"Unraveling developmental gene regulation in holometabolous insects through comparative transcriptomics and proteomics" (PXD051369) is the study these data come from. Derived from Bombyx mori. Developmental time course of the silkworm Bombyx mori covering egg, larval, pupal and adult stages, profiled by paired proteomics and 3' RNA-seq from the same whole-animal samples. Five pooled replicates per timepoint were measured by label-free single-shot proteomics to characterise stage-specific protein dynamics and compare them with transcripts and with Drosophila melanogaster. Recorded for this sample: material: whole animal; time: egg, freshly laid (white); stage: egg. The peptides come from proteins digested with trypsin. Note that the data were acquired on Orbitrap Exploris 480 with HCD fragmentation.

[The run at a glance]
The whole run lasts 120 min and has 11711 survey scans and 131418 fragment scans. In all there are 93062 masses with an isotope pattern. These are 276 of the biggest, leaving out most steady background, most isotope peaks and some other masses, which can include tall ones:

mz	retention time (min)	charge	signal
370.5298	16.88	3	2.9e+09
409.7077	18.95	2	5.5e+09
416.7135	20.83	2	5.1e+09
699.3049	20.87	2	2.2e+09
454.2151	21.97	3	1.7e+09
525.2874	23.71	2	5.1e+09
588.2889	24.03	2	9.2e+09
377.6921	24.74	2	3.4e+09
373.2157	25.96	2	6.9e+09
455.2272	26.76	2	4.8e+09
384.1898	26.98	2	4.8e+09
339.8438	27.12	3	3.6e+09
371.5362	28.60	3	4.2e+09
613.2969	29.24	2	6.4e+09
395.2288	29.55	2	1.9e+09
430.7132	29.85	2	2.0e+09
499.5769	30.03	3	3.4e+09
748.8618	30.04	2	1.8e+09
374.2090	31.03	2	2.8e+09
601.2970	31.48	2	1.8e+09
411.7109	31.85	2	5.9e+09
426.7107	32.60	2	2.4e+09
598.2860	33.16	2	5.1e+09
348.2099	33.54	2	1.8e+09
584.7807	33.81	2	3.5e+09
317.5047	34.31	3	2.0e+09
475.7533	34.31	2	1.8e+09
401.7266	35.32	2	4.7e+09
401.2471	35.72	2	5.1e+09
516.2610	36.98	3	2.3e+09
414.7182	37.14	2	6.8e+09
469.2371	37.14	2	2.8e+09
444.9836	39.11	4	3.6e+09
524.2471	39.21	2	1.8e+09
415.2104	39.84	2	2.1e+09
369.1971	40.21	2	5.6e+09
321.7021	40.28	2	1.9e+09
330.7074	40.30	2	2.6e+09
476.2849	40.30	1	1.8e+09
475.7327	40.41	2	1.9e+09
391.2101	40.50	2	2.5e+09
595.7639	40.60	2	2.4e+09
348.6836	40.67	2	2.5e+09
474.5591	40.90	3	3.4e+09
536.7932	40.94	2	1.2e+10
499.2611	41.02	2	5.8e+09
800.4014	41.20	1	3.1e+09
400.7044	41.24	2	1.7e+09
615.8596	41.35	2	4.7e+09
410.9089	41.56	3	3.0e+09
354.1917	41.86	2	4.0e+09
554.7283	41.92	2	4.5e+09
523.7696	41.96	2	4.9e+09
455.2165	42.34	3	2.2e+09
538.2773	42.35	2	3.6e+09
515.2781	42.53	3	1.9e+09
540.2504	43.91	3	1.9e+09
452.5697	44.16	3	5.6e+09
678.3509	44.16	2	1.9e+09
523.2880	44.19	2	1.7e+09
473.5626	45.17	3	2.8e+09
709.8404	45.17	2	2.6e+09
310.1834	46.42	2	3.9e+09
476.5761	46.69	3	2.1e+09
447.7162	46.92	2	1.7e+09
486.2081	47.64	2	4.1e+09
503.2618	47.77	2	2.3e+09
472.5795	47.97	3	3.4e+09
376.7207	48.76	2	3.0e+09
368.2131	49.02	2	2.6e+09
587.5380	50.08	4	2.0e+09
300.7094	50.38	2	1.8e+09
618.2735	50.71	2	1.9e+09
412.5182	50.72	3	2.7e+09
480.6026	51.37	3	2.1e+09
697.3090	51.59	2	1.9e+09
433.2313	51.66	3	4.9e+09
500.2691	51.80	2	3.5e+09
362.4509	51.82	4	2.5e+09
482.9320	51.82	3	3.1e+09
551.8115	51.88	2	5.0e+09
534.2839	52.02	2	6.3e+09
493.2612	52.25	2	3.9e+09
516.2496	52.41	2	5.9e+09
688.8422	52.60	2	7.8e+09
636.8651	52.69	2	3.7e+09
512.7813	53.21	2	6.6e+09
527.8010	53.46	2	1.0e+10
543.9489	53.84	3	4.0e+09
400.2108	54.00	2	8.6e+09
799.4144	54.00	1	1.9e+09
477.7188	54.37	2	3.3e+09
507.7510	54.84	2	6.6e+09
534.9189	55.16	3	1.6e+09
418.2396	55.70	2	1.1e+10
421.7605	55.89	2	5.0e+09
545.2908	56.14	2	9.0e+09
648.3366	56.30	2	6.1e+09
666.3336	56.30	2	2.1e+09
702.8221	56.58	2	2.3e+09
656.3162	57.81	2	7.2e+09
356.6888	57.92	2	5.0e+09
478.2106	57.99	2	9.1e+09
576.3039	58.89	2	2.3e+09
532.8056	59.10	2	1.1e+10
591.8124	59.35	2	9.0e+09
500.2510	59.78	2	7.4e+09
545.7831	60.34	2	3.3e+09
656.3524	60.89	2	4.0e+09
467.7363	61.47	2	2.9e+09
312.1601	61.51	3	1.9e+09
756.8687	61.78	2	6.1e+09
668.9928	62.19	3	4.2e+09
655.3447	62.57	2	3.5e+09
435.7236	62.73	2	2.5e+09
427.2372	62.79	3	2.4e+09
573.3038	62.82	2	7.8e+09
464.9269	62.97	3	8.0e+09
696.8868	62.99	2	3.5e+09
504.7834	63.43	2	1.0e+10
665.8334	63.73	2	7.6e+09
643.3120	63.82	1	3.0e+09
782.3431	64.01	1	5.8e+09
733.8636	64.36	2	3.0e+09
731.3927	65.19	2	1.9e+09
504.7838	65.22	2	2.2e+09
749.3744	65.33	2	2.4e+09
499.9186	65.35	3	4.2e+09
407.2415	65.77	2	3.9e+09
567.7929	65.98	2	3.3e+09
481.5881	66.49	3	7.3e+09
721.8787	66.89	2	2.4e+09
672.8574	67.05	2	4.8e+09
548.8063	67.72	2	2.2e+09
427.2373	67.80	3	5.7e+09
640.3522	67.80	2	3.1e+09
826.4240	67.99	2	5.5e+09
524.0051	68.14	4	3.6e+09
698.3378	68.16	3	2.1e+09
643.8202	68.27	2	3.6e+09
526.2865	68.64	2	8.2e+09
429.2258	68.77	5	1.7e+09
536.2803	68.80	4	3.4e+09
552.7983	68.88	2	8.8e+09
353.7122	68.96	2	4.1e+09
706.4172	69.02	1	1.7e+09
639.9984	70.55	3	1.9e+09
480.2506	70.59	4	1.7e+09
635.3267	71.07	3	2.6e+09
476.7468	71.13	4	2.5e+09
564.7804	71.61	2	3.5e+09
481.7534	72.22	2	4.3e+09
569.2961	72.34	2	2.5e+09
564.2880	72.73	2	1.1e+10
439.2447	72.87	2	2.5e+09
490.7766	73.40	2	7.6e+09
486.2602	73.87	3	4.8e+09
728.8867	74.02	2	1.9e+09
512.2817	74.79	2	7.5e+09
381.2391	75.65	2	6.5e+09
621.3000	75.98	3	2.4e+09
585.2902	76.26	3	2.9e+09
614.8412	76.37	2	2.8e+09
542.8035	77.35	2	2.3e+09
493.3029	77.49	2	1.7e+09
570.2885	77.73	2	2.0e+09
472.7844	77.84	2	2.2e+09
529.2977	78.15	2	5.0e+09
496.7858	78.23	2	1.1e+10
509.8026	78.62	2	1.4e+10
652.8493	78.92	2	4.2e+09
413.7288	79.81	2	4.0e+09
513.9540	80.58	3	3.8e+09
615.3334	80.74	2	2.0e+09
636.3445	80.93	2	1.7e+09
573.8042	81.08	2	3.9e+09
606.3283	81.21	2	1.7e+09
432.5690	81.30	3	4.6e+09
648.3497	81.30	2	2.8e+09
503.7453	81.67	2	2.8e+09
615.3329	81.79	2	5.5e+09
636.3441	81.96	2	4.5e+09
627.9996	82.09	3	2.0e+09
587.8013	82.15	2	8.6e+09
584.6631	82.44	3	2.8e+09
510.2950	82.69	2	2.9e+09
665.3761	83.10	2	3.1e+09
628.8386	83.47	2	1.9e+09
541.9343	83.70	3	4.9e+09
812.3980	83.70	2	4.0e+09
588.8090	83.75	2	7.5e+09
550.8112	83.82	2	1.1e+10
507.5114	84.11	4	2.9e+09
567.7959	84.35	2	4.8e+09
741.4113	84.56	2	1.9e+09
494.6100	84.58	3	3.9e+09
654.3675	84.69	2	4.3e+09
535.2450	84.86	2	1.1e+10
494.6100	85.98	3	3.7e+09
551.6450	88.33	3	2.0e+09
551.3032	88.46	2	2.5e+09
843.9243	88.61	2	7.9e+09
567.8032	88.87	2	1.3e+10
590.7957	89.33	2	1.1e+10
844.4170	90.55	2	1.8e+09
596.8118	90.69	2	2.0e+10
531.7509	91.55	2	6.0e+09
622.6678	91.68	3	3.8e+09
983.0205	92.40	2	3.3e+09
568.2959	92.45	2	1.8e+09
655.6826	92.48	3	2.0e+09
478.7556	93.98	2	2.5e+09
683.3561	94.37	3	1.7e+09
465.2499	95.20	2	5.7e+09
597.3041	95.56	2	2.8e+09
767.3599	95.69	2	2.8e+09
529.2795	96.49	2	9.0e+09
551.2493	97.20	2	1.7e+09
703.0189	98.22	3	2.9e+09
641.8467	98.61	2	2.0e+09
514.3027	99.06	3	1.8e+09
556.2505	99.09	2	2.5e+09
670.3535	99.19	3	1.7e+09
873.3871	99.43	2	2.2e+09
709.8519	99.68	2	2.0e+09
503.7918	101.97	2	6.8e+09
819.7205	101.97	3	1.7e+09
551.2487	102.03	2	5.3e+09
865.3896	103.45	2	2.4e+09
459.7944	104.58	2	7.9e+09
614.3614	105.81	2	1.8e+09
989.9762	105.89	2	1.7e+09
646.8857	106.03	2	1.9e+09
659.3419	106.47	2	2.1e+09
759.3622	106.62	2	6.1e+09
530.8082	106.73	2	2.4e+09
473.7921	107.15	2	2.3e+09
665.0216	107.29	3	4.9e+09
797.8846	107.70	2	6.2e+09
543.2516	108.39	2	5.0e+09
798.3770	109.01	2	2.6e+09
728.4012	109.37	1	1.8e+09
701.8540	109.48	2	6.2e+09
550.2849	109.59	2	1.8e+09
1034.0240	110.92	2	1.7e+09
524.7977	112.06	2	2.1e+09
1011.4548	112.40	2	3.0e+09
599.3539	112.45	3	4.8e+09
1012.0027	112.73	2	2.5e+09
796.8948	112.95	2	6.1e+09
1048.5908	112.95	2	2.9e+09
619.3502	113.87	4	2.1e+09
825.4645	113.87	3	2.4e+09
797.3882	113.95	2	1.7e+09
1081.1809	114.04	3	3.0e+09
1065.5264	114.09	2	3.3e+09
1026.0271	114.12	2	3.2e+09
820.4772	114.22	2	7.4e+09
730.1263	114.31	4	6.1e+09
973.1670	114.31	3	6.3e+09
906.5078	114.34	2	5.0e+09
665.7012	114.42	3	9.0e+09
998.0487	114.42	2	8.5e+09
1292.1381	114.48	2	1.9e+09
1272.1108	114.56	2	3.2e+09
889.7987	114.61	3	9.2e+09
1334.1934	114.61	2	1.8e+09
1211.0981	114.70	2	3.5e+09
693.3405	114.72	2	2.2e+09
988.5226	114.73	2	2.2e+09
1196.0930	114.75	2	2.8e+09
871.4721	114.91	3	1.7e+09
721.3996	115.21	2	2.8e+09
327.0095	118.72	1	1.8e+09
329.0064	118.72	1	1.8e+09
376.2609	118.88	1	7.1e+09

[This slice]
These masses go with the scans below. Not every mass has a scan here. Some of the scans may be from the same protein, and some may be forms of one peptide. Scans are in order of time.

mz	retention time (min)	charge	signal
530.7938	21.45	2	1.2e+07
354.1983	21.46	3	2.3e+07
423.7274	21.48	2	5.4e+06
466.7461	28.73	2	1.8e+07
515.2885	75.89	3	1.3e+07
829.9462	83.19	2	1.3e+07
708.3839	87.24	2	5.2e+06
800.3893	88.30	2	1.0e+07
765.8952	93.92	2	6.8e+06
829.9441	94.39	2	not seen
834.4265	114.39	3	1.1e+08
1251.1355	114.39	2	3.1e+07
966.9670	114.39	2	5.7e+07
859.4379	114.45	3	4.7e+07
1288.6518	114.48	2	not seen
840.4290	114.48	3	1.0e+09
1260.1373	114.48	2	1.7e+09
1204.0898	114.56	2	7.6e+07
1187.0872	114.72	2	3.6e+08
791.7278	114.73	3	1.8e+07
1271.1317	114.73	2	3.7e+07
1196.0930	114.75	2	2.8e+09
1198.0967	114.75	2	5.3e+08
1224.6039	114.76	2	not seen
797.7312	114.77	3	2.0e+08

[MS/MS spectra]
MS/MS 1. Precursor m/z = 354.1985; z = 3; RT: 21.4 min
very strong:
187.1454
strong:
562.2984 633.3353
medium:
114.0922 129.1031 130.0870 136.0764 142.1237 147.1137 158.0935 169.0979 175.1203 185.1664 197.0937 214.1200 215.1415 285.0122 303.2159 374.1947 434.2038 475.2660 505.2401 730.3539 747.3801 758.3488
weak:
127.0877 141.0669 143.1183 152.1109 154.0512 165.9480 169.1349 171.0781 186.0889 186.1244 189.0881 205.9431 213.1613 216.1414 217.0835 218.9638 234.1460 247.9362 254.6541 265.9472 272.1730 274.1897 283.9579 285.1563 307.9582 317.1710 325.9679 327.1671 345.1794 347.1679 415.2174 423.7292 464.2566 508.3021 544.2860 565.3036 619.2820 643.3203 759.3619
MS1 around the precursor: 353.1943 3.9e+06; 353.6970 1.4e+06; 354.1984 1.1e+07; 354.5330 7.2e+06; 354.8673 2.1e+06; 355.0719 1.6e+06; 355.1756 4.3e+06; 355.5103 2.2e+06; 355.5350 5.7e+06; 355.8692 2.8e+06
Ions assigned: y1 at 147.1137, y2 at 303.2159, y2++ at 152.1109, y4 at 475.2660, y5 at 562.2984, y6 at 633.3353, y6++ at 317.1710, y7 at 747.3801, y7++ at 374.1947, y8++ at 423.7292, b2 at 215.1415, y1-H2O at 129.1031, y1-NH3 at 130.0870, y5-H2O at 544.2860, y7-NH3 at 730.3539, y8-NH3++ at 415.2174, a2 at 187.1454, NA-CO internal at 158.0935, IV-CO internal at 185.1664, NA internal at 186.0889, VN-CO internal at 186.1244, IV internal at 213.1613, VN internal at 214.1200, VNA internal at 285.1563
Leading candidate: TIVNASGDRK
Conf.: near certain

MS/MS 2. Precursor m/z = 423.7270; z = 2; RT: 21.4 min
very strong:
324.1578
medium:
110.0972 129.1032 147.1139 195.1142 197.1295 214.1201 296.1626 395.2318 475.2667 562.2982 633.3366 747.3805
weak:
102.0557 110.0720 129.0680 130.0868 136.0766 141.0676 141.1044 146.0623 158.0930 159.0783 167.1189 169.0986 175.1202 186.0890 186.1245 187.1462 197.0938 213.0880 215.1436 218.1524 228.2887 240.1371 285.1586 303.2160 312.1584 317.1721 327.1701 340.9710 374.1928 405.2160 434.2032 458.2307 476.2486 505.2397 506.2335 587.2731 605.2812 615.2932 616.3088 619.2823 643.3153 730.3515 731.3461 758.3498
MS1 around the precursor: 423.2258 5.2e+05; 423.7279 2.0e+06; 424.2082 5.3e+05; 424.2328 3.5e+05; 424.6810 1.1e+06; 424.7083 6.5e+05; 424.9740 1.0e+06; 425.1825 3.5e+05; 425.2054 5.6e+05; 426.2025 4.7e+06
Against scan 1, this peptide measures about 214.13 Da lighter. The two peak together, so the shorter may have broken off the longer in the ion source. Shared peaks include that scan's y1, y2, y4, y5, y6, y6++, y7 and y7++.
Ions assigned: y1 at 147.1139, y2 at 303.2160, y4 at 475.2667, y5 at 562.2982, y6 at 633.3366, y6++ at 317.1721, y7 at 747.3805, y7++ at 374.1928, b2 at 214.1201, b3 at 285.1586, y1-H2O at 129.1032, y1-NH3 at 130.0868, y6-NH3 at 616.3088, y7-NH3 at 730.3515, b2-NH3 at 197.0938, a2 at 186.1245
Leading candidate: VNASGDRK
Conf.: near certain

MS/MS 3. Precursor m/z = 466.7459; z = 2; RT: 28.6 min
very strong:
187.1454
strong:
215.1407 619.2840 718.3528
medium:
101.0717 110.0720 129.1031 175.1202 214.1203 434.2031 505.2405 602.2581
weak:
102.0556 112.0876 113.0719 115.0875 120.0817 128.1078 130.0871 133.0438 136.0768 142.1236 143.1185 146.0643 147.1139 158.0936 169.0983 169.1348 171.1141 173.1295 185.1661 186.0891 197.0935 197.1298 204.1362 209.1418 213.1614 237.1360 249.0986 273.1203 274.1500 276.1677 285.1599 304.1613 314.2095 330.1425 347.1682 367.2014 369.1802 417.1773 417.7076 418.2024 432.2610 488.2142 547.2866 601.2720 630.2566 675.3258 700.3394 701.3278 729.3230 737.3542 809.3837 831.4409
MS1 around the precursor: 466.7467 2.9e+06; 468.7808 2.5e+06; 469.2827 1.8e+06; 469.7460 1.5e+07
Against scan 1, this peptide measures about 128.10 Da lighter. Shared peaks include that scan's b2. Shifted by that mass: scan 1's y2 to 175.1202 (y1 here), y4 to 347.1682 (y3 here), y5 to 434.2031 (y4 here), y6 to 505.2405 (y5 here), y7 to 619.2840 (y6 here).
Ions assigned: y1 at 175.1202, y3 at 347.1682, y4 at 434.2031, y5 at 505.2405, y6 at 619.2840, y7 at 718.3528, y8 at 831.4409, b2 at 215.1407, b3 at 314.2095, y1-NH3 at 158.0936, y2-NH3 at 273.1203, y3-NH3 at 330.1425, y4-NH3 at 417.1773, y5-NH3 at 488.2142, y6-H2O at 601.2720, y6-NH3 at 602.2581, y7-H2O at 700.3394, y7-NH3 at 701.3278, b2-H2O at 197.1298, a2 at 187.1454, IV-CO internal at 185.1661, NA internal at 186.0891, IV internal at 213.1614, VN internal at 214.1203, VNA internal at 285.1599, immonium R-NH3 at 112.0876
Leading candidate: TIVNASGDR
Conf.: near certain

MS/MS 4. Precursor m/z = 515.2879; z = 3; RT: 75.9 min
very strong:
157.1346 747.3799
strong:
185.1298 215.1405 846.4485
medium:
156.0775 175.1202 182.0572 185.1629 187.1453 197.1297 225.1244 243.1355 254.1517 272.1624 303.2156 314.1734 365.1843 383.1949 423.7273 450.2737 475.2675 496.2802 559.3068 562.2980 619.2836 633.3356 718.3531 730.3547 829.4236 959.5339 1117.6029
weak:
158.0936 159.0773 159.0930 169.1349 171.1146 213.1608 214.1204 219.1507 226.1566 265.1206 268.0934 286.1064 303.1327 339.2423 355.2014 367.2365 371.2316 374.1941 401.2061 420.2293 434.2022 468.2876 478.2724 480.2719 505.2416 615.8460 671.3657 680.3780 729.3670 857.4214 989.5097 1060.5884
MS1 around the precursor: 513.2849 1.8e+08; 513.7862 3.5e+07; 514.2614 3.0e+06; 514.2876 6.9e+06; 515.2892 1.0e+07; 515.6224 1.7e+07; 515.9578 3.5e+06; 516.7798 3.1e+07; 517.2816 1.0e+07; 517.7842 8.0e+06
Against scan 1, this peptide measures about 483.27 Da heavier. Shared peaks include that scan's y2, y4, y5, y6, y7, y7++ and y8++.
Ions assigned: y2 at 303.2156, y4 at 475.2675, y5 at 562.2980, y6 at 633.3356, y7 at 747.3799, y7++ at 374.1941, y8 at 846.4485, y8++ at 423.7273, y9 at 959.5339, y9++ at 480.2719, y10 at 1060.5884, y11 at 1117.6029, y11++ at 559.3068, y12++ at 615.8460, b2 at 185.1298, b3 at 314.1734, y7-H2O at 729.3670, y7-NH3 at 730.3547, y7-H2O++ at 365.1843, y8-NH3 at 829.4236, y13-H2O++ at 671.3657, a2 at 157.1346, GT internal at 159.0773, LG internal at 171.1146, TI-CO internal at 187.1453, TI-H2O internal at 197.1297, IV internal at 213.1608, VN internal at 214.1204, TI internal at 215.1405, LE-H2O internal at 225.1244, LE internal at 243.1355, LGT-H2O internal at 254.1517, LGT internal at 272.1624, GTIV internal at 371.2316, ELGT internal at 401.2061
Leading candidate: ALELGTIVNASGDRK
Conf.: near certain

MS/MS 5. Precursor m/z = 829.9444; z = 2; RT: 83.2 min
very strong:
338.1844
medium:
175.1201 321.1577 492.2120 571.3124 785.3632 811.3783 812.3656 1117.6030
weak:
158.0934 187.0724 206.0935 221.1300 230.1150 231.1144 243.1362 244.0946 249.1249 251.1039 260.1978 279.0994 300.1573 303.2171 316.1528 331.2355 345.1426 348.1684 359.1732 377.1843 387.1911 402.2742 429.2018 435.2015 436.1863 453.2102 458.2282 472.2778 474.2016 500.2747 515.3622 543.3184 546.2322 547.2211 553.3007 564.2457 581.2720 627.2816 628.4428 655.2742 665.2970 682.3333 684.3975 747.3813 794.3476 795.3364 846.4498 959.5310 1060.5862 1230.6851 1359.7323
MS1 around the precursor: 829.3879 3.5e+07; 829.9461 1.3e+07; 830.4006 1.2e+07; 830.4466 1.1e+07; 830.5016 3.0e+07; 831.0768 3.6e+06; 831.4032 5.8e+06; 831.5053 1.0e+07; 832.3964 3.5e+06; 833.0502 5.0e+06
Against scan 4, this peptide measures about 115.03 Da heavier. The peaks in common include scan 4's y2, y7, y8, y9, y10 and y11. Moved by the same mass: scan 4's b2 to 300.1573 (b3 here), b3 to 429.2018 (b4 here).
Ions assigned: y2 at 303.2171, y7 at 747.3813, y8 at 846.4498, y9 at 959.5310, y10 at 1060.5862, y11 at 1117.6030, y12 at 1230.6851, y13 at 1359.7323, b2 at 187.0724, b3 at 300.1573, b4 at 429.2018
Leading candidate: DALELGTIVNASGDRK
Conf.: very likely

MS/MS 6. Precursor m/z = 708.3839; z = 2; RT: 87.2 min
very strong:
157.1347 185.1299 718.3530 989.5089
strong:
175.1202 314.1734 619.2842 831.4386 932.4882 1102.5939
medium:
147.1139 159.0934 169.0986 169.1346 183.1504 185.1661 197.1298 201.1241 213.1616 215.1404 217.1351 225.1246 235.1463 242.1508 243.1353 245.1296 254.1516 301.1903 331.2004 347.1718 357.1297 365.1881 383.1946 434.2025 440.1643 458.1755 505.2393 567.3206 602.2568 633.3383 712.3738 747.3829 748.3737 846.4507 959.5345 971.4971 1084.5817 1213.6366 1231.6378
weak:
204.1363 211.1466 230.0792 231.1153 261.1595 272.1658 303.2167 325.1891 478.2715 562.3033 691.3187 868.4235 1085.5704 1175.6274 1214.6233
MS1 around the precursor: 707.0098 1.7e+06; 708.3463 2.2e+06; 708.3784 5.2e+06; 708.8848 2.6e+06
Against scan 4, this peptide measures about 128.09 Da lighter. Shared peaks include that scan's b2 and b3. Shifted by that mass: scan 4's y4 to 347.1718 (y3 here), y5 to 434.2025 (y4 here), y6 to 505.2393 (y5 here), y7 to 619.2842 (y6 here), y8 to 718.3530 (y7 here).
Ions assigned: y1 at 175.1202, y3 at 347.1718, y4 at 434.2025, y5 at 505.2393, y6 at 619.2842, y7 at 718.3530, y8 at 831.4386, y9 at 932.4882, y10 at 989.5089, y11 at 1102.5939, y12 at 1231.6378, b2 at 185.1299, b3 at 314.1734, y6-NH3 at 602.2568, y10-H2O at 971.4971, y11-H2O at 1084.5817, y11-NH3 at 1085.5704, y12-H2O at 1213.6366, b6-H2O at 567.3206, a2 at 157.1347, IV-CO internal at 185.1661, TI-H2O internal at 197.1298, IV internal at 213.1616, TI internal at 215.1404, LE-H2O internal at 225.1246, LE internal at 243.1353
Leading candidate: ALELGTIVNASGDR
Conf.: near certain

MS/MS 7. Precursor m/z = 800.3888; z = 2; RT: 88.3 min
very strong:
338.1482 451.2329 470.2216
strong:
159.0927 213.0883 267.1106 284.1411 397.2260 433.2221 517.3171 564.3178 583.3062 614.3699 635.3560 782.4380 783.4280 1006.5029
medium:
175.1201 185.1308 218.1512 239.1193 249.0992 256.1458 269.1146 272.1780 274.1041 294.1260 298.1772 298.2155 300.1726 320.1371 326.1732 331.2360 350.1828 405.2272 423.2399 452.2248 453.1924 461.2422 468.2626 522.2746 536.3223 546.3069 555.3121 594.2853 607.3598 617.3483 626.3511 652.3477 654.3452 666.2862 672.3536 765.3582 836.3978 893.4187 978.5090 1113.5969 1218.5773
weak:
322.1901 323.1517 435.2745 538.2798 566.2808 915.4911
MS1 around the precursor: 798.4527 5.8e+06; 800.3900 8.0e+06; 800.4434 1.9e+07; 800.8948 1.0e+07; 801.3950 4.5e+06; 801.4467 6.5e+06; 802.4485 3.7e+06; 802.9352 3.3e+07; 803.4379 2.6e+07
Ions assigned: y2 at 269.1146, y5 at 594.2853, b7 at 666.2862, b8 at 765.3582, b9 at 836.3978, b10 at 893.4187, b11 at 1006.5029, b13 at 1218.5773, a11 at 978.5090
Leading candidate: AVGHDGEVAGLPDIYS
Conf.: very likely

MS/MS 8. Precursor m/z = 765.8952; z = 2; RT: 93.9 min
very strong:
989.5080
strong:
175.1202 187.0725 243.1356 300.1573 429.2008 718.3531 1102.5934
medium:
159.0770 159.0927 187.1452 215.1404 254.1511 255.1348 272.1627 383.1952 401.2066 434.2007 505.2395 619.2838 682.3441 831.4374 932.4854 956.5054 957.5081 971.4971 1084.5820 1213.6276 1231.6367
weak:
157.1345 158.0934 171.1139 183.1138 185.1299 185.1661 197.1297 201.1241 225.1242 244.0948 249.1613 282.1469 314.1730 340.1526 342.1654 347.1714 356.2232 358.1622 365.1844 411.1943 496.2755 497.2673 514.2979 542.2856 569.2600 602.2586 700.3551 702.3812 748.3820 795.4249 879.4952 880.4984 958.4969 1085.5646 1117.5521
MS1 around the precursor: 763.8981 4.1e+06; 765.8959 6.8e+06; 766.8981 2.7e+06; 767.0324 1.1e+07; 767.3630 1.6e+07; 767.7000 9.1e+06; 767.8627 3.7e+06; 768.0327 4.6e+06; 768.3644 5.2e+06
Relative to scan 6, this peptide measures about 115.02 Da heavier. Recurring here: that scan's y5, y6, y7, y8, y9, y10, y11 and y12. Moved by the same mass: that scan's b2 to 300.1573 (b3 here), b3 to 429.2008 (b4 here).
Ions assigned: y1 at 175.1202, y3 at 347.1714, y4 at 434.2007, y5 at 505.2395, y6 at 619.2838, y7 at 718.3531, y8 at 831.4374, y9 at 932.4854, y10 at 989.5080, y11 at 1102.5934, y12 at 1231.6367, b2 at 187.0725, b3 at 300.1573, b4 at 429.2008, b5 at 542.2856, b7 at 700.3551, y1-NH3 at 158.0934, y6-NH3 at 602.2586, y10-H2O at 971.4971, y11-H2O at 1084.5820, y11-NH3 at 1085.5646, y12-H2O at 1213.6276, b3-H2O at 282.1469, b4-H2O at 411.1943, b7-H2O at 682.3441, b8-H2O at 795.4249, a2 at 159.0770, a3 at 272.1627, a4 at 401.2066, AL-CO internal at 157.1345, LG internal at 171.1139, AL internal at 185.1299, TI-CO internal at 187.1452, TI-H2O internal at 197.1297, TI internal at 215.1404, LE-H2O internal at 225.1242, LE internal at 243.1356, ALE internal at 314.1730, LEL internal at 356.2232
Leading candidate: DALELGTIVNASGDR
Conf.: near certain

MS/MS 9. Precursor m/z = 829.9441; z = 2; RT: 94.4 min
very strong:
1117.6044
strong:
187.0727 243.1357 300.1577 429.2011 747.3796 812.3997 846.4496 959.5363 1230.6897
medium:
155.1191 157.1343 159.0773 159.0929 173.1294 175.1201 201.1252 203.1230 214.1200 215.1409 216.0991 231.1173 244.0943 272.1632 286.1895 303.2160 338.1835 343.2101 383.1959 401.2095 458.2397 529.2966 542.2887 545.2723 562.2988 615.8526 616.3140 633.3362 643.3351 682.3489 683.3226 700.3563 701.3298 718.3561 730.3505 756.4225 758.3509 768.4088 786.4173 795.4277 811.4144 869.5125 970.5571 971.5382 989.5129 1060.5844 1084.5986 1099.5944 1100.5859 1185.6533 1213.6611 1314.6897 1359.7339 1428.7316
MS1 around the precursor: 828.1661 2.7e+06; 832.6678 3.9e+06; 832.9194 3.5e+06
Same precursor as scan 5, but 11 min later. Recurring here: that scan's y2, y7, y8, y9, y10, y11, y12 and y13.
Ions assigned: y2 at 303.2160, y5 at 562.2988, y6 at 633.3362, y7 at 747.3796, y8 at 846.4496, y9 at 959.5363, y10 at 1060.5844, y11 at 1117.6044, y12 at 1230.6897, y12++ at 615.8526, y13 at 1359.7339, b2 at 187.0727, b3 at 300.1577, b4 at 429.2011, b5 at 542.2887, b7 at 700.3563, y2-NH3 at 286.1895, y4-NH3 at 458.2397, y5-NH3 at 545.2723, y6-NH3 at 616.3140, y7-NH3 at 730.3505, y11-H2O at 1099.5944, y11-NH3 at 1100.5859, y12-NH3 at 1213.6611, b7-H2O at 682.3489, b8-H2O at 795.4277, a2 at 159.0773, a3 at 272.1632, a4 at 401.2095, VN internal at 214.1200, TI internal at 215.1409, ASG internal at 216.0991, LE internal at 243.1357
Leading candidate: DALELGTIVNASGDRK
Conf.: near certain

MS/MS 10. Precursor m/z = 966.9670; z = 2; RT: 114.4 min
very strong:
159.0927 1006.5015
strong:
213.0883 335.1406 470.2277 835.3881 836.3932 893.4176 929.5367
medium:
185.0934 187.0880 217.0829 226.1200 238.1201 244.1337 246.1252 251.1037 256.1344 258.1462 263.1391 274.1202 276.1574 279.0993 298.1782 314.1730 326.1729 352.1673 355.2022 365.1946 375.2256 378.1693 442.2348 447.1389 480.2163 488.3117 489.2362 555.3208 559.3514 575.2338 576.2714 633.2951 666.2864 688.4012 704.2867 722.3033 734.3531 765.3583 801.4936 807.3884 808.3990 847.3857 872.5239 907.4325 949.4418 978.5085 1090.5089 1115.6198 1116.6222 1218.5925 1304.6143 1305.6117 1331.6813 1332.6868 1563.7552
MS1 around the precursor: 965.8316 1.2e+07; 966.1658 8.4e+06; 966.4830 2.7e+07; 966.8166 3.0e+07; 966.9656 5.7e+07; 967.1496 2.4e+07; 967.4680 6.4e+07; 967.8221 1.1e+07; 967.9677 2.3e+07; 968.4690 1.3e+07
Compared with scan 7, this peptide measures about 333.16 Da heavier. Recurring here: scan 7's b7, b8, b9, b10, b11 and b13.
Ions assigned: y2 at 352.1673, b4 at 365.1946, b7 at 666.2864, b8 at 765.3583, b9 at 836.3932, b10 at 893.4176, b11 at 1006.5015, b13 at 1218.5925, b14 at 1331.6813, b16-H2O at 1563.7552, a9 at 808.3990, a11 at 978.5085, LPD internal at 326.1729, PDIY internal at 489.2362, PDIYS internal at 576.2714, immonium W at 159.0927, b14 isotope at 1332.6868
Leading candidate: AVGHDGEVAGLPDIYSWF
Conf.: near certain

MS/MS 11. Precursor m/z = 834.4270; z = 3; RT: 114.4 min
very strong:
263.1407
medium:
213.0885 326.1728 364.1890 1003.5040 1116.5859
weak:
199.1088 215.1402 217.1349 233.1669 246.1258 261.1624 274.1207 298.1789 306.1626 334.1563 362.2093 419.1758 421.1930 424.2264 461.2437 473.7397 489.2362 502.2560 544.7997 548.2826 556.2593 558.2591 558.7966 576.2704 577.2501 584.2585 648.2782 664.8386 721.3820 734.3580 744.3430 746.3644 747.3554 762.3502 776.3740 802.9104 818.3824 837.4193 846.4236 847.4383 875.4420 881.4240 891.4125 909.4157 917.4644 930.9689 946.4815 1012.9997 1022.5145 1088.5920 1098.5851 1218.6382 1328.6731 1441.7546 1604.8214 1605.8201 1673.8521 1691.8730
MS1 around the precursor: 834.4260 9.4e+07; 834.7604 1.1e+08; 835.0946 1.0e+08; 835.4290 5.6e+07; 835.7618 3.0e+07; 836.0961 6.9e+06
Ions assigned: y2 at 263.1407, y3 at 364.1890, b8 at 776.3740, b9 at 875.4420, b10 at 946.4815, b10++ at 473.7397, b11 at 1003.5040, b11++ at 502.2560, b12 at 1116.5859, b12++ at 558.7966, b14 at 1328.6731, b14++ at 664.8386, b15 at 1441.7546, b15++ at 721.3820, b16 at 1604.8214, b16++ at 802.9104, b17++ at 846.4236, b19++ at 1012.9997, b12-H2O at 1098.5851, b17-H2O at 1673.8521, b17-H2O++ at 837.4193, a12 at 1088.5920, TP internal at 199.1088, PD internal at 213.0885, IT internal at 215.1402, FI-CO internal at 233.1669, SW-CO internal at 246.1258, FI internal at 261.1624, SW internal at 274.1207, WF-CO internal at 306.1626, LPD internal at 326.1728, WF internal at 334.1563, FIT internal at 362.2093, SWF internal at 421.1930, PDIY internal at 489.2362, PDIYS internal at 576.2704, YSWF internal at 584.2585, PDIYSW internal at 762.3502, b16 isotope at 1605.8201
Leading candidate: KAVGHD[-18.0106]GEVAGLPDIYSWFITPF
Conf.: toss-up
Other contenders: KAVGHDGE[-18.0106]VAGLPDIYSWFITPF [long shot]

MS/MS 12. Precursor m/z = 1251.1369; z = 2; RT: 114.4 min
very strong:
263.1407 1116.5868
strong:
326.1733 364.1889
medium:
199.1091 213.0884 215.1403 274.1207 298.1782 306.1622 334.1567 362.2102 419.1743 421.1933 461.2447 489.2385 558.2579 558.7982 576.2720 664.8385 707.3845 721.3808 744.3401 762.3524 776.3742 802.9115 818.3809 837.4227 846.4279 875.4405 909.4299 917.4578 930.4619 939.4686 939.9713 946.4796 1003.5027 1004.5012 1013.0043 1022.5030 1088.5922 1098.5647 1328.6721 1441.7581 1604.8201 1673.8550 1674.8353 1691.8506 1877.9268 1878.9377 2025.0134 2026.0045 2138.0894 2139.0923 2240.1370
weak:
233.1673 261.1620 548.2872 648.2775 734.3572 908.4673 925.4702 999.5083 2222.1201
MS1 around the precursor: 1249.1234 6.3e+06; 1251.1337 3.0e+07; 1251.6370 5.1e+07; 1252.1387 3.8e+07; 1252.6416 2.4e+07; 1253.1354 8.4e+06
Ions assigned: y2 at 263.1407, y3 at 364.1889, b8 at 776.3742, b9 at 875.4405, b10 at 946.4796, b11 at 1003.5027, b12 at 1116.5868, b12++ at 558.7982, b14 at 1328.6721, b14++ at 664.8385, b15 at 1441.7581, b15++ at 721.3808, b16 at 1604.8201, b16++ at 802.9115, b17 at 1691.8506, b17++ at 846.4279, b18 at 1877.9268, b18++ at 939.4686, b19 at 2025.0134, b19++ at 1013.0043, b20 at 2138.0894, b17-H2O at 1673.8550, b17-NH3 at 1674.8353, b17-H2O++ at 837.4227, b18-H2O++ at 930.4619, b21-NH3 at 2222.1201, a12 at 1088.5922, TP internal at 199.1091, PD internal at 213.0884, IT internal at 215.1403, FI-CO internal at 233.1673, FI internal at 261.1620, SW internal at 274.1207, WF-CO internal at 306.1622, LPD internal at 326.1733, WF internal at 334.1567, FIT internal at 362.2102, SWF internal at 421.1933, PDIY internal at 489.2385, WFIT internal at 548.2872, PDIYS internal at 576.2720, PDIYSW internal at 762.3524, b18++ isotope at 939.9713, b11 isotope at 1004.5012, b18 isotope at 1878.9377, b19 isotope at 2026.0045, b20 isotope at 2139.0923
Leading candidate: KAVGHD[-18.0106]GEVAGLPDIYSWFITPF
Conf.: toss-up
Other contenders: KAVGHDGE[-18.0106]VAGLPDIYSWFITPF [long shot]

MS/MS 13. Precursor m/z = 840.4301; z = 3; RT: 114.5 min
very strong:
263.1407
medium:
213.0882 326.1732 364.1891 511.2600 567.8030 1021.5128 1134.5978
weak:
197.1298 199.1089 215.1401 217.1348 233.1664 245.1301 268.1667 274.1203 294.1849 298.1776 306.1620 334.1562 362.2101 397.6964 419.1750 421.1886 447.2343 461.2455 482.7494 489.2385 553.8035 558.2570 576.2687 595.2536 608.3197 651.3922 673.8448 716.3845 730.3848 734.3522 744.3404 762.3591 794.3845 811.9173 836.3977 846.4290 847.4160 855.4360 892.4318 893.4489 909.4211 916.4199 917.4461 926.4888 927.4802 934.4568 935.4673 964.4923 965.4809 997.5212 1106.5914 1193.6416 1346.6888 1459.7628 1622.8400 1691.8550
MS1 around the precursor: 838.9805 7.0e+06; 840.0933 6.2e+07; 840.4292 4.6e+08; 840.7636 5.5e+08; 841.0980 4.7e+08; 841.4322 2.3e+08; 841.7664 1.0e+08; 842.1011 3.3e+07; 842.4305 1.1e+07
Ions assigned: y2 at 263.1407, y3 at 364.1891, b6 at 608.3197, b8 at 794.3845, b8++ at 397.6964, b9 at 893.4489, b9++ at 447.2343, b10 at 964.4923, b10++ at 482.7494, b11 at 1021.5128, b11++ at 511.2600, b12 at 1134.5978, b12++ at 567.8030, b14 at 1346.6888, b14++ at 673.8448, b15 at 1459.7628, b15++ at 730.3848, b16 at 1622.8400, b16++ at 811.9173, b17++ at 855.4360, y2-H2O at 245.1301, b17-H2O at 1691.8550, b17-H2O++ at 846.4290, IT-H2O internal at 197.1298, TP internal at 199.1089, PD internal at 213.0882, IT internal at 215.1401, GLP internal at 268.1667, SW internal at 274.1203, WF-CO internal at 306.1620, LPD internal at 326.1732, WF internal at 334.1562, FIT internal at 362.2101, SWF internal at 421.1886, PDIY internal at 489.2385, PDIYS internal at 576.2687
Leading candidate: KAVGHDGEVAGLPDIYSWFITPF
Conf.: near certain

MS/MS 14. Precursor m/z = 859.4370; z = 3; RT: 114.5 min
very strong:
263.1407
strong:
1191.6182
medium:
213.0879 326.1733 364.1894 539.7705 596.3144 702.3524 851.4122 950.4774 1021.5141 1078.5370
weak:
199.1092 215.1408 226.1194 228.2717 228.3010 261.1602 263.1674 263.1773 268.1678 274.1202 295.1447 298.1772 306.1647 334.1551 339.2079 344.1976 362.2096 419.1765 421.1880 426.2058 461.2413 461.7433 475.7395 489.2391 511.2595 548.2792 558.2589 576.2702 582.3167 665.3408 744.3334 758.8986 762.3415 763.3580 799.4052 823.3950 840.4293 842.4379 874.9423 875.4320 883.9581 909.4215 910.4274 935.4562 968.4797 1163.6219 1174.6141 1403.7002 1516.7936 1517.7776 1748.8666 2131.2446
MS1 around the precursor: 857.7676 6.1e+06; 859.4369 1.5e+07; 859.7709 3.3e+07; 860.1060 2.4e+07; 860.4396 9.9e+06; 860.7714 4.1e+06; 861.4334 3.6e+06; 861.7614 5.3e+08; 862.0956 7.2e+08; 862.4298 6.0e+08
Ions assigned: y2 at 263.1407, y3 at 364.1894, b6 at 665.3408, b8 at 851.4122, b8++ at 426.2058, b9 at 950.4774, b9++ at 475.7395, b10 at 1021.5141, b10++ at 511.2595, b11 at 1078.5370, b11++ at 539.7705, b12 at 1191.6182, b12++ at 596.3144, b14 at 1403.7002, b14++ at 702.3524, b15 at 1516.7936, b15++ at 758.8986, b16++ at 840.4293, b3-NH3 at 339.2079, b17-H2O at 1748.8666, b17-H2O++ at 874.9423, b17-NH3++ at 875.4320, b18-NH3++ at 968.4797, a12 at 1163.6219, TP internal at 199.1092, PD internal at 213.0879, IT internal at 215.1408, FI internal at 261.1602, GLP internal at 268.1678, SW internal at 274.1202, WF-CO internal at 306.1647, LPD internal at 326.1733, WF internal at 334.1551, FIT-H2O internal at 344.1976, FIT internal at 362.2096, SWF internal at 421.1880, PDIY internal at 489.2391, PDIYS internal at 576.2702
Leading candidate: K[+57.0215]AVGHDGEVAGLPDIYSWFITPF
Conf.: long shot
Other contenders: [+57.0215]-KAVGHDGEVAGLPDIYSWFITPF [long shot]; KAVGH[+57.0215]DGEVAGLPDIYSWFITPF [long shot]

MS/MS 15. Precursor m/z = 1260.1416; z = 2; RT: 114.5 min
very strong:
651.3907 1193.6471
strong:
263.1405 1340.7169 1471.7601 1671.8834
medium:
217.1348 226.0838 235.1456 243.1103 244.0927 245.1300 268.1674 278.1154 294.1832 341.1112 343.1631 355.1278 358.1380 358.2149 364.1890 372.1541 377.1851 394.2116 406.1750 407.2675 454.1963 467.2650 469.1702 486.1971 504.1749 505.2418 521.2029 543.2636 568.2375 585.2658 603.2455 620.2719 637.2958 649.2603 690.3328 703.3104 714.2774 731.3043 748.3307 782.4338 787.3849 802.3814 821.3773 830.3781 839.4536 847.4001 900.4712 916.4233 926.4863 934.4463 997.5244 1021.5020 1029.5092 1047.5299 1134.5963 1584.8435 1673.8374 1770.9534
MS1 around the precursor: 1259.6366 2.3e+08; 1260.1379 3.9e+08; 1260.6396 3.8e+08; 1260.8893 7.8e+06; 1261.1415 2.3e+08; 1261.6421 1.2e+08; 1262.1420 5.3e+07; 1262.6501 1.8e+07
Ions assigned: y2 at 294.1832, y3 at 407.2675, y5 at 651.3907, y6 at 782.4338, y7 at 839.4536, y8 at 926.4863, y9 at 997.5244, y11 at 1193.6471, y12 at 1340.7169, y13 at 1471.7601, y14 at 1584.8435, y15 at 1671.8834, y16 at 1770.9534, b2 at 263.1405, b3 at 377.1851, b4 at 505.2418, b5 at 620.2719, b6 at 748.3307, b7 at 847.4001, b2-H2O at 245.1300, b5-NH3 at 603.2455, b6-NH3 at 731.3043, b7-NH3 at 830.3781, b8-H2O at 916.4233, b9-H2O at 1029.5092, a2 at 235.1456, NQ internal at 243.1103, QD internal at 244.0927, PVA internal at 268.1674, YN internal at 278.1154, DQV internal at 343.1631, NQD internal at 358.1380, PFI internal at 358.2149, QDQ internal at 372.1541, YNQ internal at 406.1750, NQDQ internal at 486.1971, YNQD internal at 521.2029, PVASGM internal at 543.2636
Leading candidate: VYNQDQVSIMFPVASGMPFIFK at M+1
Conf.: very likely

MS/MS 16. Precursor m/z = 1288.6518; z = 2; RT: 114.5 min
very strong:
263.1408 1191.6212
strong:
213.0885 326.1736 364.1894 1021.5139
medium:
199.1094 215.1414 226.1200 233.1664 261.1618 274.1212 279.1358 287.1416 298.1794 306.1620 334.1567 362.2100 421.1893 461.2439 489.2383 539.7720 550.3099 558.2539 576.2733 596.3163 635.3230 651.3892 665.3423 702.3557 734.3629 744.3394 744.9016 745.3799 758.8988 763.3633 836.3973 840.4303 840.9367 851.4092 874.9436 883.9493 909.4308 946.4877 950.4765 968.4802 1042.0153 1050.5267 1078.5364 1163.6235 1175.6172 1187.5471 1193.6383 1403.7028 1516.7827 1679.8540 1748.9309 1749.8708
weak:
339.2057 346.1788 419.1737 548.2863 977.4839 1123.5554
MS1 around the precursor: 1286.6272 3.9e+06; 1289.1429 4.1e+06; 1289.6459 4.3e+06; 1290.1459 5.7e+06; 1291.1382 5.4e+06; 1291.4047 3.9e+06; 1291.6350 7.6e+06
Ions assigned: y2 at 263.1408, y3 at 364.1894, b5 at 550.3099, b6 at 665.3423, b8 at 851.4092, b9 at 950.4765, b10 at 1021.5139, b11 at 1078.5364, b11++ at 539.7720, b12 at 1191.6212, b12++ at 596.3163, b14 at 1403.7028, b14++ at 702.3557, b15 at 1516.7827, b15++ at 758.8988, b16 at 1679.8540, b16++ at 840.4303, b17++ at 883.9493, b19++ at 1050.5267, y3-H2O at 346.1788, b3-NH3 at 339.2057, b17-NH3 at 1749.8708, b17-H2O++ at 874.9436, b18-NH3++ at 968.4802, b19-NH3++ at 1042.0153, a12 at 1163.6235, TP internal at 199.1094, PD internal at 213.0885, IT internal at 215.1414, FI-CO internal at 233.1664, FI internal at 261.1618, SW internal at 274.1212, WF-CO internal at 306.1620, LPD internal at 326.1736, WF internal at 334.1567, FIT internal at 362.2100, SWF internal at 421.1893, PDIY internal at 489.2383, PDIYS internal at 576.2733, b16++ isotope at 840.9367
Leading candidate: K[+57.0215]AVGHDGEVAGLPDIYSWFITPF
Conf.: toss-up
Other contenders: KAVGH[+57.0215]DGEVAGLPDIYSWFITPF [long shot]

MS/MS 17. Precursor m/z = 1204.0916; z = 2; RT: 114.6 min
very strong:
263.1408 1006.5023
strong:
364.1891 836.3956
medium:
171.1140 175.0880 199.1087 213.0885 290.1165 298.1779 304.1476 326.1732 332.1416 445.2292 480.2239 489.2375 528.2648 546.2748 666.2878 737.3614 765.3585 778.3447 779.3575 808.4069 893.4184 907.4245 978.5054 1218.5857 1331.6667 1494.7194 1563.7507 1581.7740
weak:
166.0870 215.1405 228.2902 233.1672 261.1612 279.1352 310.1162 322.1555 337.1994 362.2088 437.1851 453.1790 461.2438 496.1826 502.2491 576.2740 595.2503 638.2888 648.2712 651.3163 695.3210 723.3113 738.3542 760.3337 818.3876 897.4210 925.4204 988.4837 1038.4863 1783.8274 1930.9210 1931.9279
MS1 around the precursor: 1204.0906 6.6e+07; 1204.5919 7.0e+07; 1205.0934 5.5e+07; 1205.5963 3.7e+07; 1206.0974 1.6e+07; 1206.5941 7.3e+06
Relative to scan 10, the neutral mass is about 474.25 Da heavier. Recurring here: scan 10's b7, b8, b9, b10, b11, b13 and b14.
Ions assigned: y1 at 166.0870, y2 at 263.1408, y3 at 364.1891, b2 at 171.1140, b5 at 480.2239, b7 at 666.2878, b8 at 765.3585, b9 at 836.3956, b10 at 893.4184, b11 at 1006.5023, b13 at 1218.5857, b14 at 1331.6667, b16 at 1581.7740, b17 at 1783.8274, b18 at 1930.9210, y6-H2O at 808.4069, b9-H2O at 818.3876, b11-H2O at 988.4837, b16-H2O at 1563.7507, a8 at 737.3614, a11 at 978.5054, TP internal at 199.1087, PD internal at 213.0885, IT internal at 215.1405, FI-CO internal at 233.1672, FI internal at 261.1612, SW[+15.9949] internal at 290.1165, GHD internal at 310.1162, LPD internal at 326.1732, FIT internal at 362.2088, SW[+15.9949]F internal at 437.1851, YSW[+15.9949] internal at 453.1790, PDIY internal at 489.2375, PDIYS internal at 576.2740, PDIYSW[+15.9949] internal at 778.3447, b18 isotope at 1931.9279
Leading candidate: AVGHDGEVAGLPDIYSW[+15.9949]FITPF
Conf.: very likely

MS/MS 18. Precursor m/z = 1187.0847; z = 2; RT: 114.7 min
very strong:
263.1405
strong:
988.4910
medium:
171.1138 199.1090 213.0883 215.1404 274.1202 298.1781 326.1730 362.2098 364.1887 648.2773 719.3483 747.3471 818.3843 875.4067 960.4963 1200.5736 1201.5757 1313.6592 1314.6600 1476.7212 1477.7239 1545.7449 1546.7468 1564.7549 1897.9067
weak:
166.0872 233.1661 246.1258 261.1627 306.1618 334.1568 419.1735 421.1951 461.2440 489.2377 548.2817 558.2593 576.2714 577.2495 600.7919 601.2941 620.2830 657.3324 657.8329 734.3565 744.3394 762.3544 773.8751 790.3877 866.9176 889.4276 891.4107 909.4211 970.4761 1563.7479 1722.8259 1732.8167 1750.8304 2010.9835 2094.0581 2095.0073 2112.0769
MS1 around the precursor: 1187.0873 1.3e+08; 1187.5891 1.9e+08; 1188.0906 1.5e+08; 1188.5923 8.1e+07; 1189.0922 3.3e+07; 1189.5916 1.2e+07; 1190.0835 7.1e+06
Compared with scan 17, the neutral mass is about 34.01 Da lighter. Recurring here: that scan's b2, y1, y2 and y3.
Ions assigned: y1 at 166.0872, y2 at 263.1405, y3 at 364.1887, b2 at 171.1138, b7 at 648.2773, b8 at 747.3471, b9 at 818.3843, b10 at 875.4067, b11 at 988.4910, b13 at 1200.5736, b13++ at 600.7919, b14 at 1313.6592, b14++ at 657.3324, b15 at 1476.7212, b16 at 1563.7479, b11-H2O at 970.4761, b16-H2O at 1545.7449, a7 at 620.2830, a8 at 719.3483, a9 at 790.3877, a11 at 960.4963, TP internal at 199.1090, PD internal at 213.0883, IT internal at 215.1404, FI-CO internal at 233.1661, SW-CO internal at 246.1258, FI internal at 261.1627, SW internal at 274.1202, WF-CO internal at 306.1618, LPD internal at 326.1730, WF internal at 334.1568, FIT internal at 362.2098, PDIY internal at 489.2377, PDIYS internal at 576.2714, PDIYSW internal at 762.3544, b13++ isotope at 601.2941, b14++ isotope at 657.8329, b13 isotope at 1201.5757, b14 isotope at 1314.6600, b15 isotope at 1477.7239, b16 isotope at 1564.7549
Leading candidate: AVGHD[-18.0106]GEVAGLPDIYSWFITPF
Conf.: toss-up
Other contenders: AVGHDGE[-18.0106]VAGLPDIYSWFITPF [long shot]

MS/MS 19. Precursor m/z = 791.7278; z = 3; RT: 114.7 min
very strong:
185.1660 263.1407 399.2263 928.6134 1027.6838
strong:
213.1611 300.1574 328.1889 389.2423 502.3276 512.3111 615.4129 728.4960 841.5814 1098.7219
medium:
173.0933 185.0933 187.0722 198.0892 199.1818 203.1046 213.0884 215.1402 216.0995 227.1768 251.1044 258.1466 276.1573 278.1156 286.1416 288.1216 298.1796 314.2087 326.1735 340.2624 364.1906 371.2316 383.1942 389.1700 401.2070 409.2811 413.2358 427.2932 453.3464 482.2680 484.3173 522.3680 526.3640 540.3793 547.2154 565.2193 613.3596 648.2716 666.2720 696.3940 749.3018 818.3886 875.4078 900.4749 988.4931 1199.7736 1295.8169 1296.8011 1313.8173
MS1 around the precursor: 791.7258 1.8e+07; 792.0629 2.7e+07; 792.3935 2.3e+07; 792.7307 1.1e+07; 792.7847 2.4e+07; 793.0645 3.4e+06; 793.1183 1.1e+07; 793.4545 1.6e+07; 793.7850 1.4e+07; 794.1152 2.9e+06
Ions assigned: y2 at 263.1407, y3 at 364.1906, b7 at 648.2716, b9 at 818.3886, b10 at 875.4078, b11 at 988.4931
Leading candidate: AVGHD[-18.0106]GEVAGLPDIYSWFITPF
Conf.: long shot
Other contenders: AVGHDGE[-18.0106]VAGLPDIYSWFITPF [long shot]

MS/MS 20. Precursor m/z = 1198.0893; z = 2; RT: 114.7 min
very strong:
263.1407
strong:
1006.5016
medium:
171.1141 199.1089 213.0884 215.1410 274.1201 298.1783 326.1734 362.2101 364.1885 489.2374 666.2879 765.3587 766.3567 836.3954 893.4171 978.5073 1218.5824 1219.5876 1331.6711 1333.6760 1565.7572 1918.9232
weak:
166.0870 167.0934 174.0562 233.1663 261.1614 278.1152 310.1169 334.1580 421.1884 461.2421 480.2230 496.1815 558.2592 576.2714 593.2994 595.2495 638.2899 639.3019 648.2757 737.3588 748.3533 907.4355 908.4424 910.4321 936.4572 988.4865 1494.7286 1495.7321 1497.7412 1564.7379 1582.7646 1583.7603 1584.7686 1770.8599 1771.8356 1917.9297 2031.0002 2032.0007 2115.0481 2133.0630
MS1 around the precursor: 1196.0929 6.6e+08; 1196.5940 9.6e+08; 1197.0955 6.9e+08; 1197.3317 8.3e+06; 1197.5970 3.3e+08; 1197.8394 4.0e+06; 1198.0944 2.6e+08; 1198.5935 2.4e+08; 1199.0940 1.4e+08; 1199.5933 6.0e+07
Against scan 17, the neutral mass is about 12.00 Da lighter. The peaks in common include that scan's b9, b10, b11, b13, b14, y1, y2 and y3. Moved by the same mass: that scan's b17 to 1771.8356, b18 to 1918.9232.
Ions assigned: y1 at 166.0870, y2 at 263.1407, y3 at 364.1885, y18 at 2031.0002, b2 at 171.1141, b5 at 480.2230, b7 at 666.2879, b8 at 765.3587, b9 at 836.3954, b10 at 893.4171, b11 at 1006.5016, b13 at 1218.5824, b14 at 1331.6711, b15 at 1494.7286, b17 at 1771.8356, b18 at 1918.9232, b19 at 2032.0007, b20 at 2133.0630, b7-H2O at 648.2757, b11-H2O at 988.4865, b20-H2O at 2115.0481, a7 at 638.2899, a8 at 737.3588, a11 at 978.5073, TP internal at 199.1089, PD internal at 213.0884, IT internal at 215.1410, FI-CO internal at 233.1663, FI internal at 261.1614, SW[+3.9949] internal at 278.1152, GHD internal at 310.1169, LPD internal at 326.1734, FIT internal at 362.2101, PDIY internal at 489.2374, PDIYS internal at 576.2714, b13 isotope at 1219.5876, b15 isotope at 1495.7321
Leading candidate: AVGHDGEVAGLPDIYSW[+3.9949]FITPF
Conf.: very likely

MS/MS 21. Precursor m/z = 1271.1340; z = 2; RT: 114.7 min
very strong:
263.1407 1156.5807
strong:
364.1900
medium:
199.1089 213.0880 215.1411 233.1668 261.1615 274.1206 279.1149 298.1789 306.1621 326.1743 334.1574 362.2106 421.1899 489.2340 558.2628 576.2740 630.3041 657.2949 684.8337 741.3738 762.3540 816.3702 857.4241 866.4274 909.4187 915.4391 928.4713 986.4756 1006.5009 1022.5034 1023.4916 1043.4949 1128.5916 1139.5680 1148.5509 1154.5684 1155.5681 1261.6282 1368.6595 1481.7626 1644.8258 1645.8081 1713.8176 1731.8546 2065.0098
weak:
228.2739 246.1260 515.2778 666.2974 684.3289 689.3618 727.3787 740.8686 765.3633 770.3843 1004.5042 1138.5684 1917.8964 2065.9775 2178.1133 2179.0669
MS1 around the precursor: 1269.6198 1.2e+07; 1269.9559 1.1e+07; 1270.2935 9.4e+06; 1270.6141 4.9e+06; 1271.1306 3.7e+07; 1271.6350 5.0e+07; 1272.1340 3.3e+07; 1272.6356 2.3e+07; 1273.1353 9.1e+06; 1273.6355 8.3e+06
Relative to scan 13, the neutral mass is about 21.98 Da heavier. Shared peaks include scan 13's y2 and y3. Moved by the same mass: scan 13's b6 to 630.3041, b8 to 816.3702, b9 to 915.4391, b10 to 986.4756, b11 to 1043.4949.
Ions assigned: y2 at 263.1407, y3 at 364.1900, b6 at 630.3041, b8 at 816.3702, b9 at 915.4391, b10 at 986.4756, b11 at 1043.4949, b12 at 1156.5807, b14 at 1368.6595, b14++ at 684.8337, b15 at 1481.7626, b15++ at 741.3738, b16 at 1644.8258, b17 at 1731.8546, b17++ at 866.4274, b19 at 2065.0098, b20 at 2178.1133, b12-H2O at 1138.5684, b12-NH3 at 1139.5680, b17-H2O at 1713.8176, b17-H2O++ at 857.4241, a12 at 1128.5916, TP internal at 199.1089, PD internal at 213.0880, IT internal at 215.1411, FI-CO internal at 233.1668, SW-CO internal at 246.1260, FI internal at 261.1615, SW internal at 274.1206, WF-CO internal at 306.1621, LPD internal at 326.1743, WF internal at 334.1574, FIT internal at 362.2106, SWF internal at 421.1899, PDIYS internal at 576.2740, PDIYSW internal at 762.3540
Leading candidate: KAVGHDGEVAGLPDIYSWFITPF and a sodium ion in place of a proton (+21.982 Da), position not fixed by the fragments
Conf.: very likely

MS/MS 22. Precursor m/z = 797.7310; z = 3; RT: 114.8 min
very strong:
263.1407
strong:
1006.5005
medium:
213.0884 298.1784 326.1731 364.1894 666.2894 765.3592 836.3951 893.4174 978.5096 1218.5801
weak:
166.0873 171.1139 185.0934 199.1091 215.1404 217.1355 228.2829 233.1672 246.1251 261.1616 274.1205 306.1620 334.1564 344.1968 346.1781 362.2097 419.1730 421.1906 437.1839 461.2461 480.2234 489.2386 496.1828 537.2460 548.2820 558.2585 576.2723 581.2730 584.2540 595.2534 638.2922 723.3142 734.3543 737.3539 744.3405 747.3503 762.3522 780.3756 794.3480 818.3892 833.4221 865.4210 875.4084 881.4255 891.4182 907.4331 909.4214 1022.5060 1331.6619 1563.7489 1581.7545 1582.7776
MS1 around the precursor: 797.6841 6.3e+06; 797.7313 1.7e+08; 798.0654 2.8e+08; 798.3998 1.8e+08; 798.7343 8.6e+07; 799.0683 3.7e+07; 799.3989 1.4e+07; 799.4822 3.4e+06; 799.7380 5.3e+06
Compared with scan 20, this peptide measures about 3.99 Da lighter. Shared peaks include scan 20's b9, b10, b11, b13, b14, y1, y2 and y3.
Ions assigned: y1 at 166.0873, y2 at 263.1407, y3 at 364.1894, b2 at 171.1139, b5 at 480.2234, b6 at 537.2460, b7 at 666.2894, b8 at 765.3592, b9 at 836.3951, b10 at 893.4174, b11 at 1006.5005, b13 at 1218.5801, b14 at 1331.6619, b16 at 1581.7545, y3-H2O at 346.1781, b8-H2O at 747.3503, b9-H2O at 818.3892, b10-H2O at 875.4084, b16-H2O at 1563.7489, a7 at 638.2922, a10 at 865.4210, a11 at 978.5096, PD-CO internal at 185.0934, TP internal at 199.1091, PD internal at 213.0884, IT internal at 215.1404, FI-CO internal at 233.1672, SW-CO internal at 246.1251, FI internal at 261.1616, SW internal at 274.1205, WF-CO internal at 306.1620, LPD internal at 326.1731, WF internal at 334.1564, FIT-H2O internal at 344.1968, FIT internal at 362.2097, YSW-H2O internal at 419.1730, SWF internal at 421.1906, YSW internal at 437.1839, PDIY internal at 489.2386, PDIYS internal at 576.2723, YSWF internal at 584.2540, PDIYSW internal at 762.3522
Leading candidate: AVGHDGEVAGLPDIYSWFITPF
Conf.: near certain

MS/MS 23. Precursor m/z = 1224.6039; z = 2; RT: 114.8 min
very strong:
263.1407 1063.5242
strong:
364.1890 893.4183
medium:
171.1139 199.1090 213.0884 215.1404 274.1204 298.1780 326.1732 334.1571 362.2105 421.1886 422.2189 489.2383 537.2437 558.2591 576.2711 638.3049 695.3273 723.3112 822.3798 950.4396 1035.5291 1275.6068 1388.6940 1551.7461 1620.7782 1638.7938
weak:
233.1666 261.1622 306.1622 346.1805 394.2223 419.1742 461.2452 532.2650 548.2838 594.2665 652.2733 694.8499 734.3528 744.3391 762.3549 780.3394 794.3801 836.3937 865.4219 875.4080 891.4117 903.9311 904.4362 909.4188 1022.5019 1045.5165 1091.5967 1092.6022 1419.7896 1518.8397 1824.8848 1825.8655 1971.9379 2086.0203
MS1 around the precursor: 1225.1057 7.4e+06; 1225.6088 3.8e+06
Relative to scan 22, the neutral mass is about 57.02 Da heavier. The peaks in common include that scan's b2, y2 and y3. Moved by the same mass: that scan's b5 to 537.2437, b6 to 594.2665, b7 to 723.3112, b8 to 822.3798, b9 to 893.4183.
Ions assigned: y2 at 263.1407, y3 at 364.1890, b2 at 171.1139, b4 at 422.2189, b5 at 537.2437, b6 at 594.2665, b7 at 723.3112, b8 at 822.3798, b9 at 893.4183, b10 at 950.4396, b11 at 1063.5242, b11++ at 532.2650, b13 at 1275.6068, b13++ at 638.3049, b14 at 1388.6940, b14++ at 694.8499, b15 at 1551.7461, b16 at 1638.7938, b18 at 1971.9379, y3-H2O at 346.1805, b9-H2O at 875.4080, b11-H2O at 1045.5165, b16-H2O at 1620.7782, b17-H2O++ at 903.9311, a4 at 394.2223, a8 at 794.3801, a9 at 865.4219, a11 at 1035.5291, TP internal at 199.1090, PD internal at 213.0884, IT internal at 215.1404, FI-CO internal at 233.1666, FI internal at 261.1622, SW internal at 274.1204, WF-CO internal at 306.1622, LPD internal at 326.1732, WF internal at 334.1571, FIT internal at 362.2105, SWF internal at 421.1886, PDIY internal at 489.2383, PDIYS internal at 576.2711, PDIYSW internal at 762.3549, b17-H2O++ isotope at 904.4362
Leading candidate: AVGH[+57.0215]DGEVAGLPDIYSWFITPF
Conf.: likely

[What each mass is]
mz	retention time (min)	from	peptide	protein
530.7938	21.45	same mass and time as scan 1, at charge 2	TIVNASGDRK	Low molecular mass lipoprotein PBMHP-12 (P09335)
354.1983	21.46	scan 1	TIVNASGDRK	Low molecular mass lipoprotein PBMHP-12 (P09335)
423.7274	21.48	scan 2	VNASGDRK	Low molecular mass lipoprotein PBMHP-12 (P09335)
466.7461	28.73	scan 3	TIVNASGDR	Low molecular mass lipoprotein PBMHP-12 (P09335)
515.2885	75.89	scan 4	ALELGTIVNASGDRK	Low molecular mass lipoprotein PBMHP-12 (P09335)
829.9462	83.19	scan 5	DALELGTIVNASGDRK	Low molecular mass lipoprotein PBMHP-12 (P09335)
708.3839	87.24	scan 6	ALELGTIVNASGDR	Low molecular mass lipoprotein PBMHP-12 (P09335)
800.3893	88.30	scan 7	AVGHDGEVAGLPDIYS	Low molecular mass lipoprotein PBMHP-12 (P09335)
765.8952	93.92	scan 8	DALELGTIVNASGDR	Low molecular mass lipoprotein PBMHP-12 (P09335)
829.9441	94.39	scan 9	DALELGTIVNASGDRK	Low molecular mass lipoprotein PBMHP-12 (P09335)
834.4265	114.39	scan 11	KAVGHD[-18.0106]GEVAGLPDIYSWFITPF (site uncertain)	Low molecular mass lipoprotein PBMHP-12 (P09335)
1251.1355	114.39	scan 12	KAVGHD[-18.0106]GEVAGLPDIYSWFITPF (site uncertain)	Low molecular mass lipoprotein PBMHP-12 (P09335)
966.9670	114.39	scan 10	AVGHDGEVAGLPDIYSWF	Low molecular mass lipoprotein PBMHP-12 (P09335)
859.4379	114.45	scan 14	K[+57.0215]AVGHDGEVAGLPDIYSWFITPF (only a guess)	Low molecular mass lipoprotein PBMHP-12 (P09335), if the peptide is right
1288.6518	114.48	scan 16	K[+57.0215]AVGHDGEVAGLPDIYSWFITPF (only a guess)	Low molecular mass lipoprotein PBMHP-12 (P09335), if the peptide is right
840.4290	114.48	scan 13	KAVGHDGEVAGLPDIYSWFITPF	Low molecular mass lipoprotein PBMHP-12 (P09335)
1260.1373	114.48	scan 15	VYNQDQVSIMFPVASGMPFIFK at M+1	VG
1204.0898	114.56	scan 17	AVGHDGEVAGLPDIYSW[+15.9949]FITPF	Low molecular mass lipoprotein PBMHP-12 (P09335)
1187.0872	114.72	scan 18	AVGHD[-18.0106]GEVAGLPDIYSWFITPF (site uncertain)	Low molecular mass lipoprotein PBMHP-12 (P09335)
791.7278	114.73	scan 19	AVGHD[-18.0106]GEVAGLPDIYSWFITPF (only a guess)	Low molecular mass lipoprotein PBMHP-12 (P09335), if the peptide is right
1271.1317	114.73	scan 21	KAVGHDGEVAGLPDIYSWFITPF + a sodium ion in place of a proton (+21.982 Da) (site open)	Low molecular mass lipoprotein PBMHP-12 (P09335)
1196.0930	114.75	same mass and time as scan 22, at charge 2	AVGHDGEVAGLPDIYSWFITPF	Low molecular mass lipoprotein PBMHP-12 (P09335)
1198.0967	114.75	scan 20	AVGHDGEVAGLPDIYSW[+3.9949]FITPF	Low molecular mass lipoprotein PBMHP-12 (P09335)
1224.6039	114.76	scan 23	AVGH[+57.0215]DGEVAGLPDIYSWFITPF (uncertain)	Low molecular mass lipoprotein PBMHP-12 (P09335), if the peptide is right
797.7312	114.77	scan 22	AVGHDGEVAGLPDIYSWFITPF	Low molecular mass lipoprotein PBMHP-12 (P09335)

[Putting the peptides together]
- Scans 1, 2, 3, 4, 5, 6, 7, 8, 9, 10, 11, 12, 13, 17, 18, 20, 21 and 22: 11 peptides of Low molecular mass lipoprotein PBMHP-12 (P09335). These scans cover residues 227-264 of its 264 residues. Scans 14, 16, 19 and 23 may belong here too.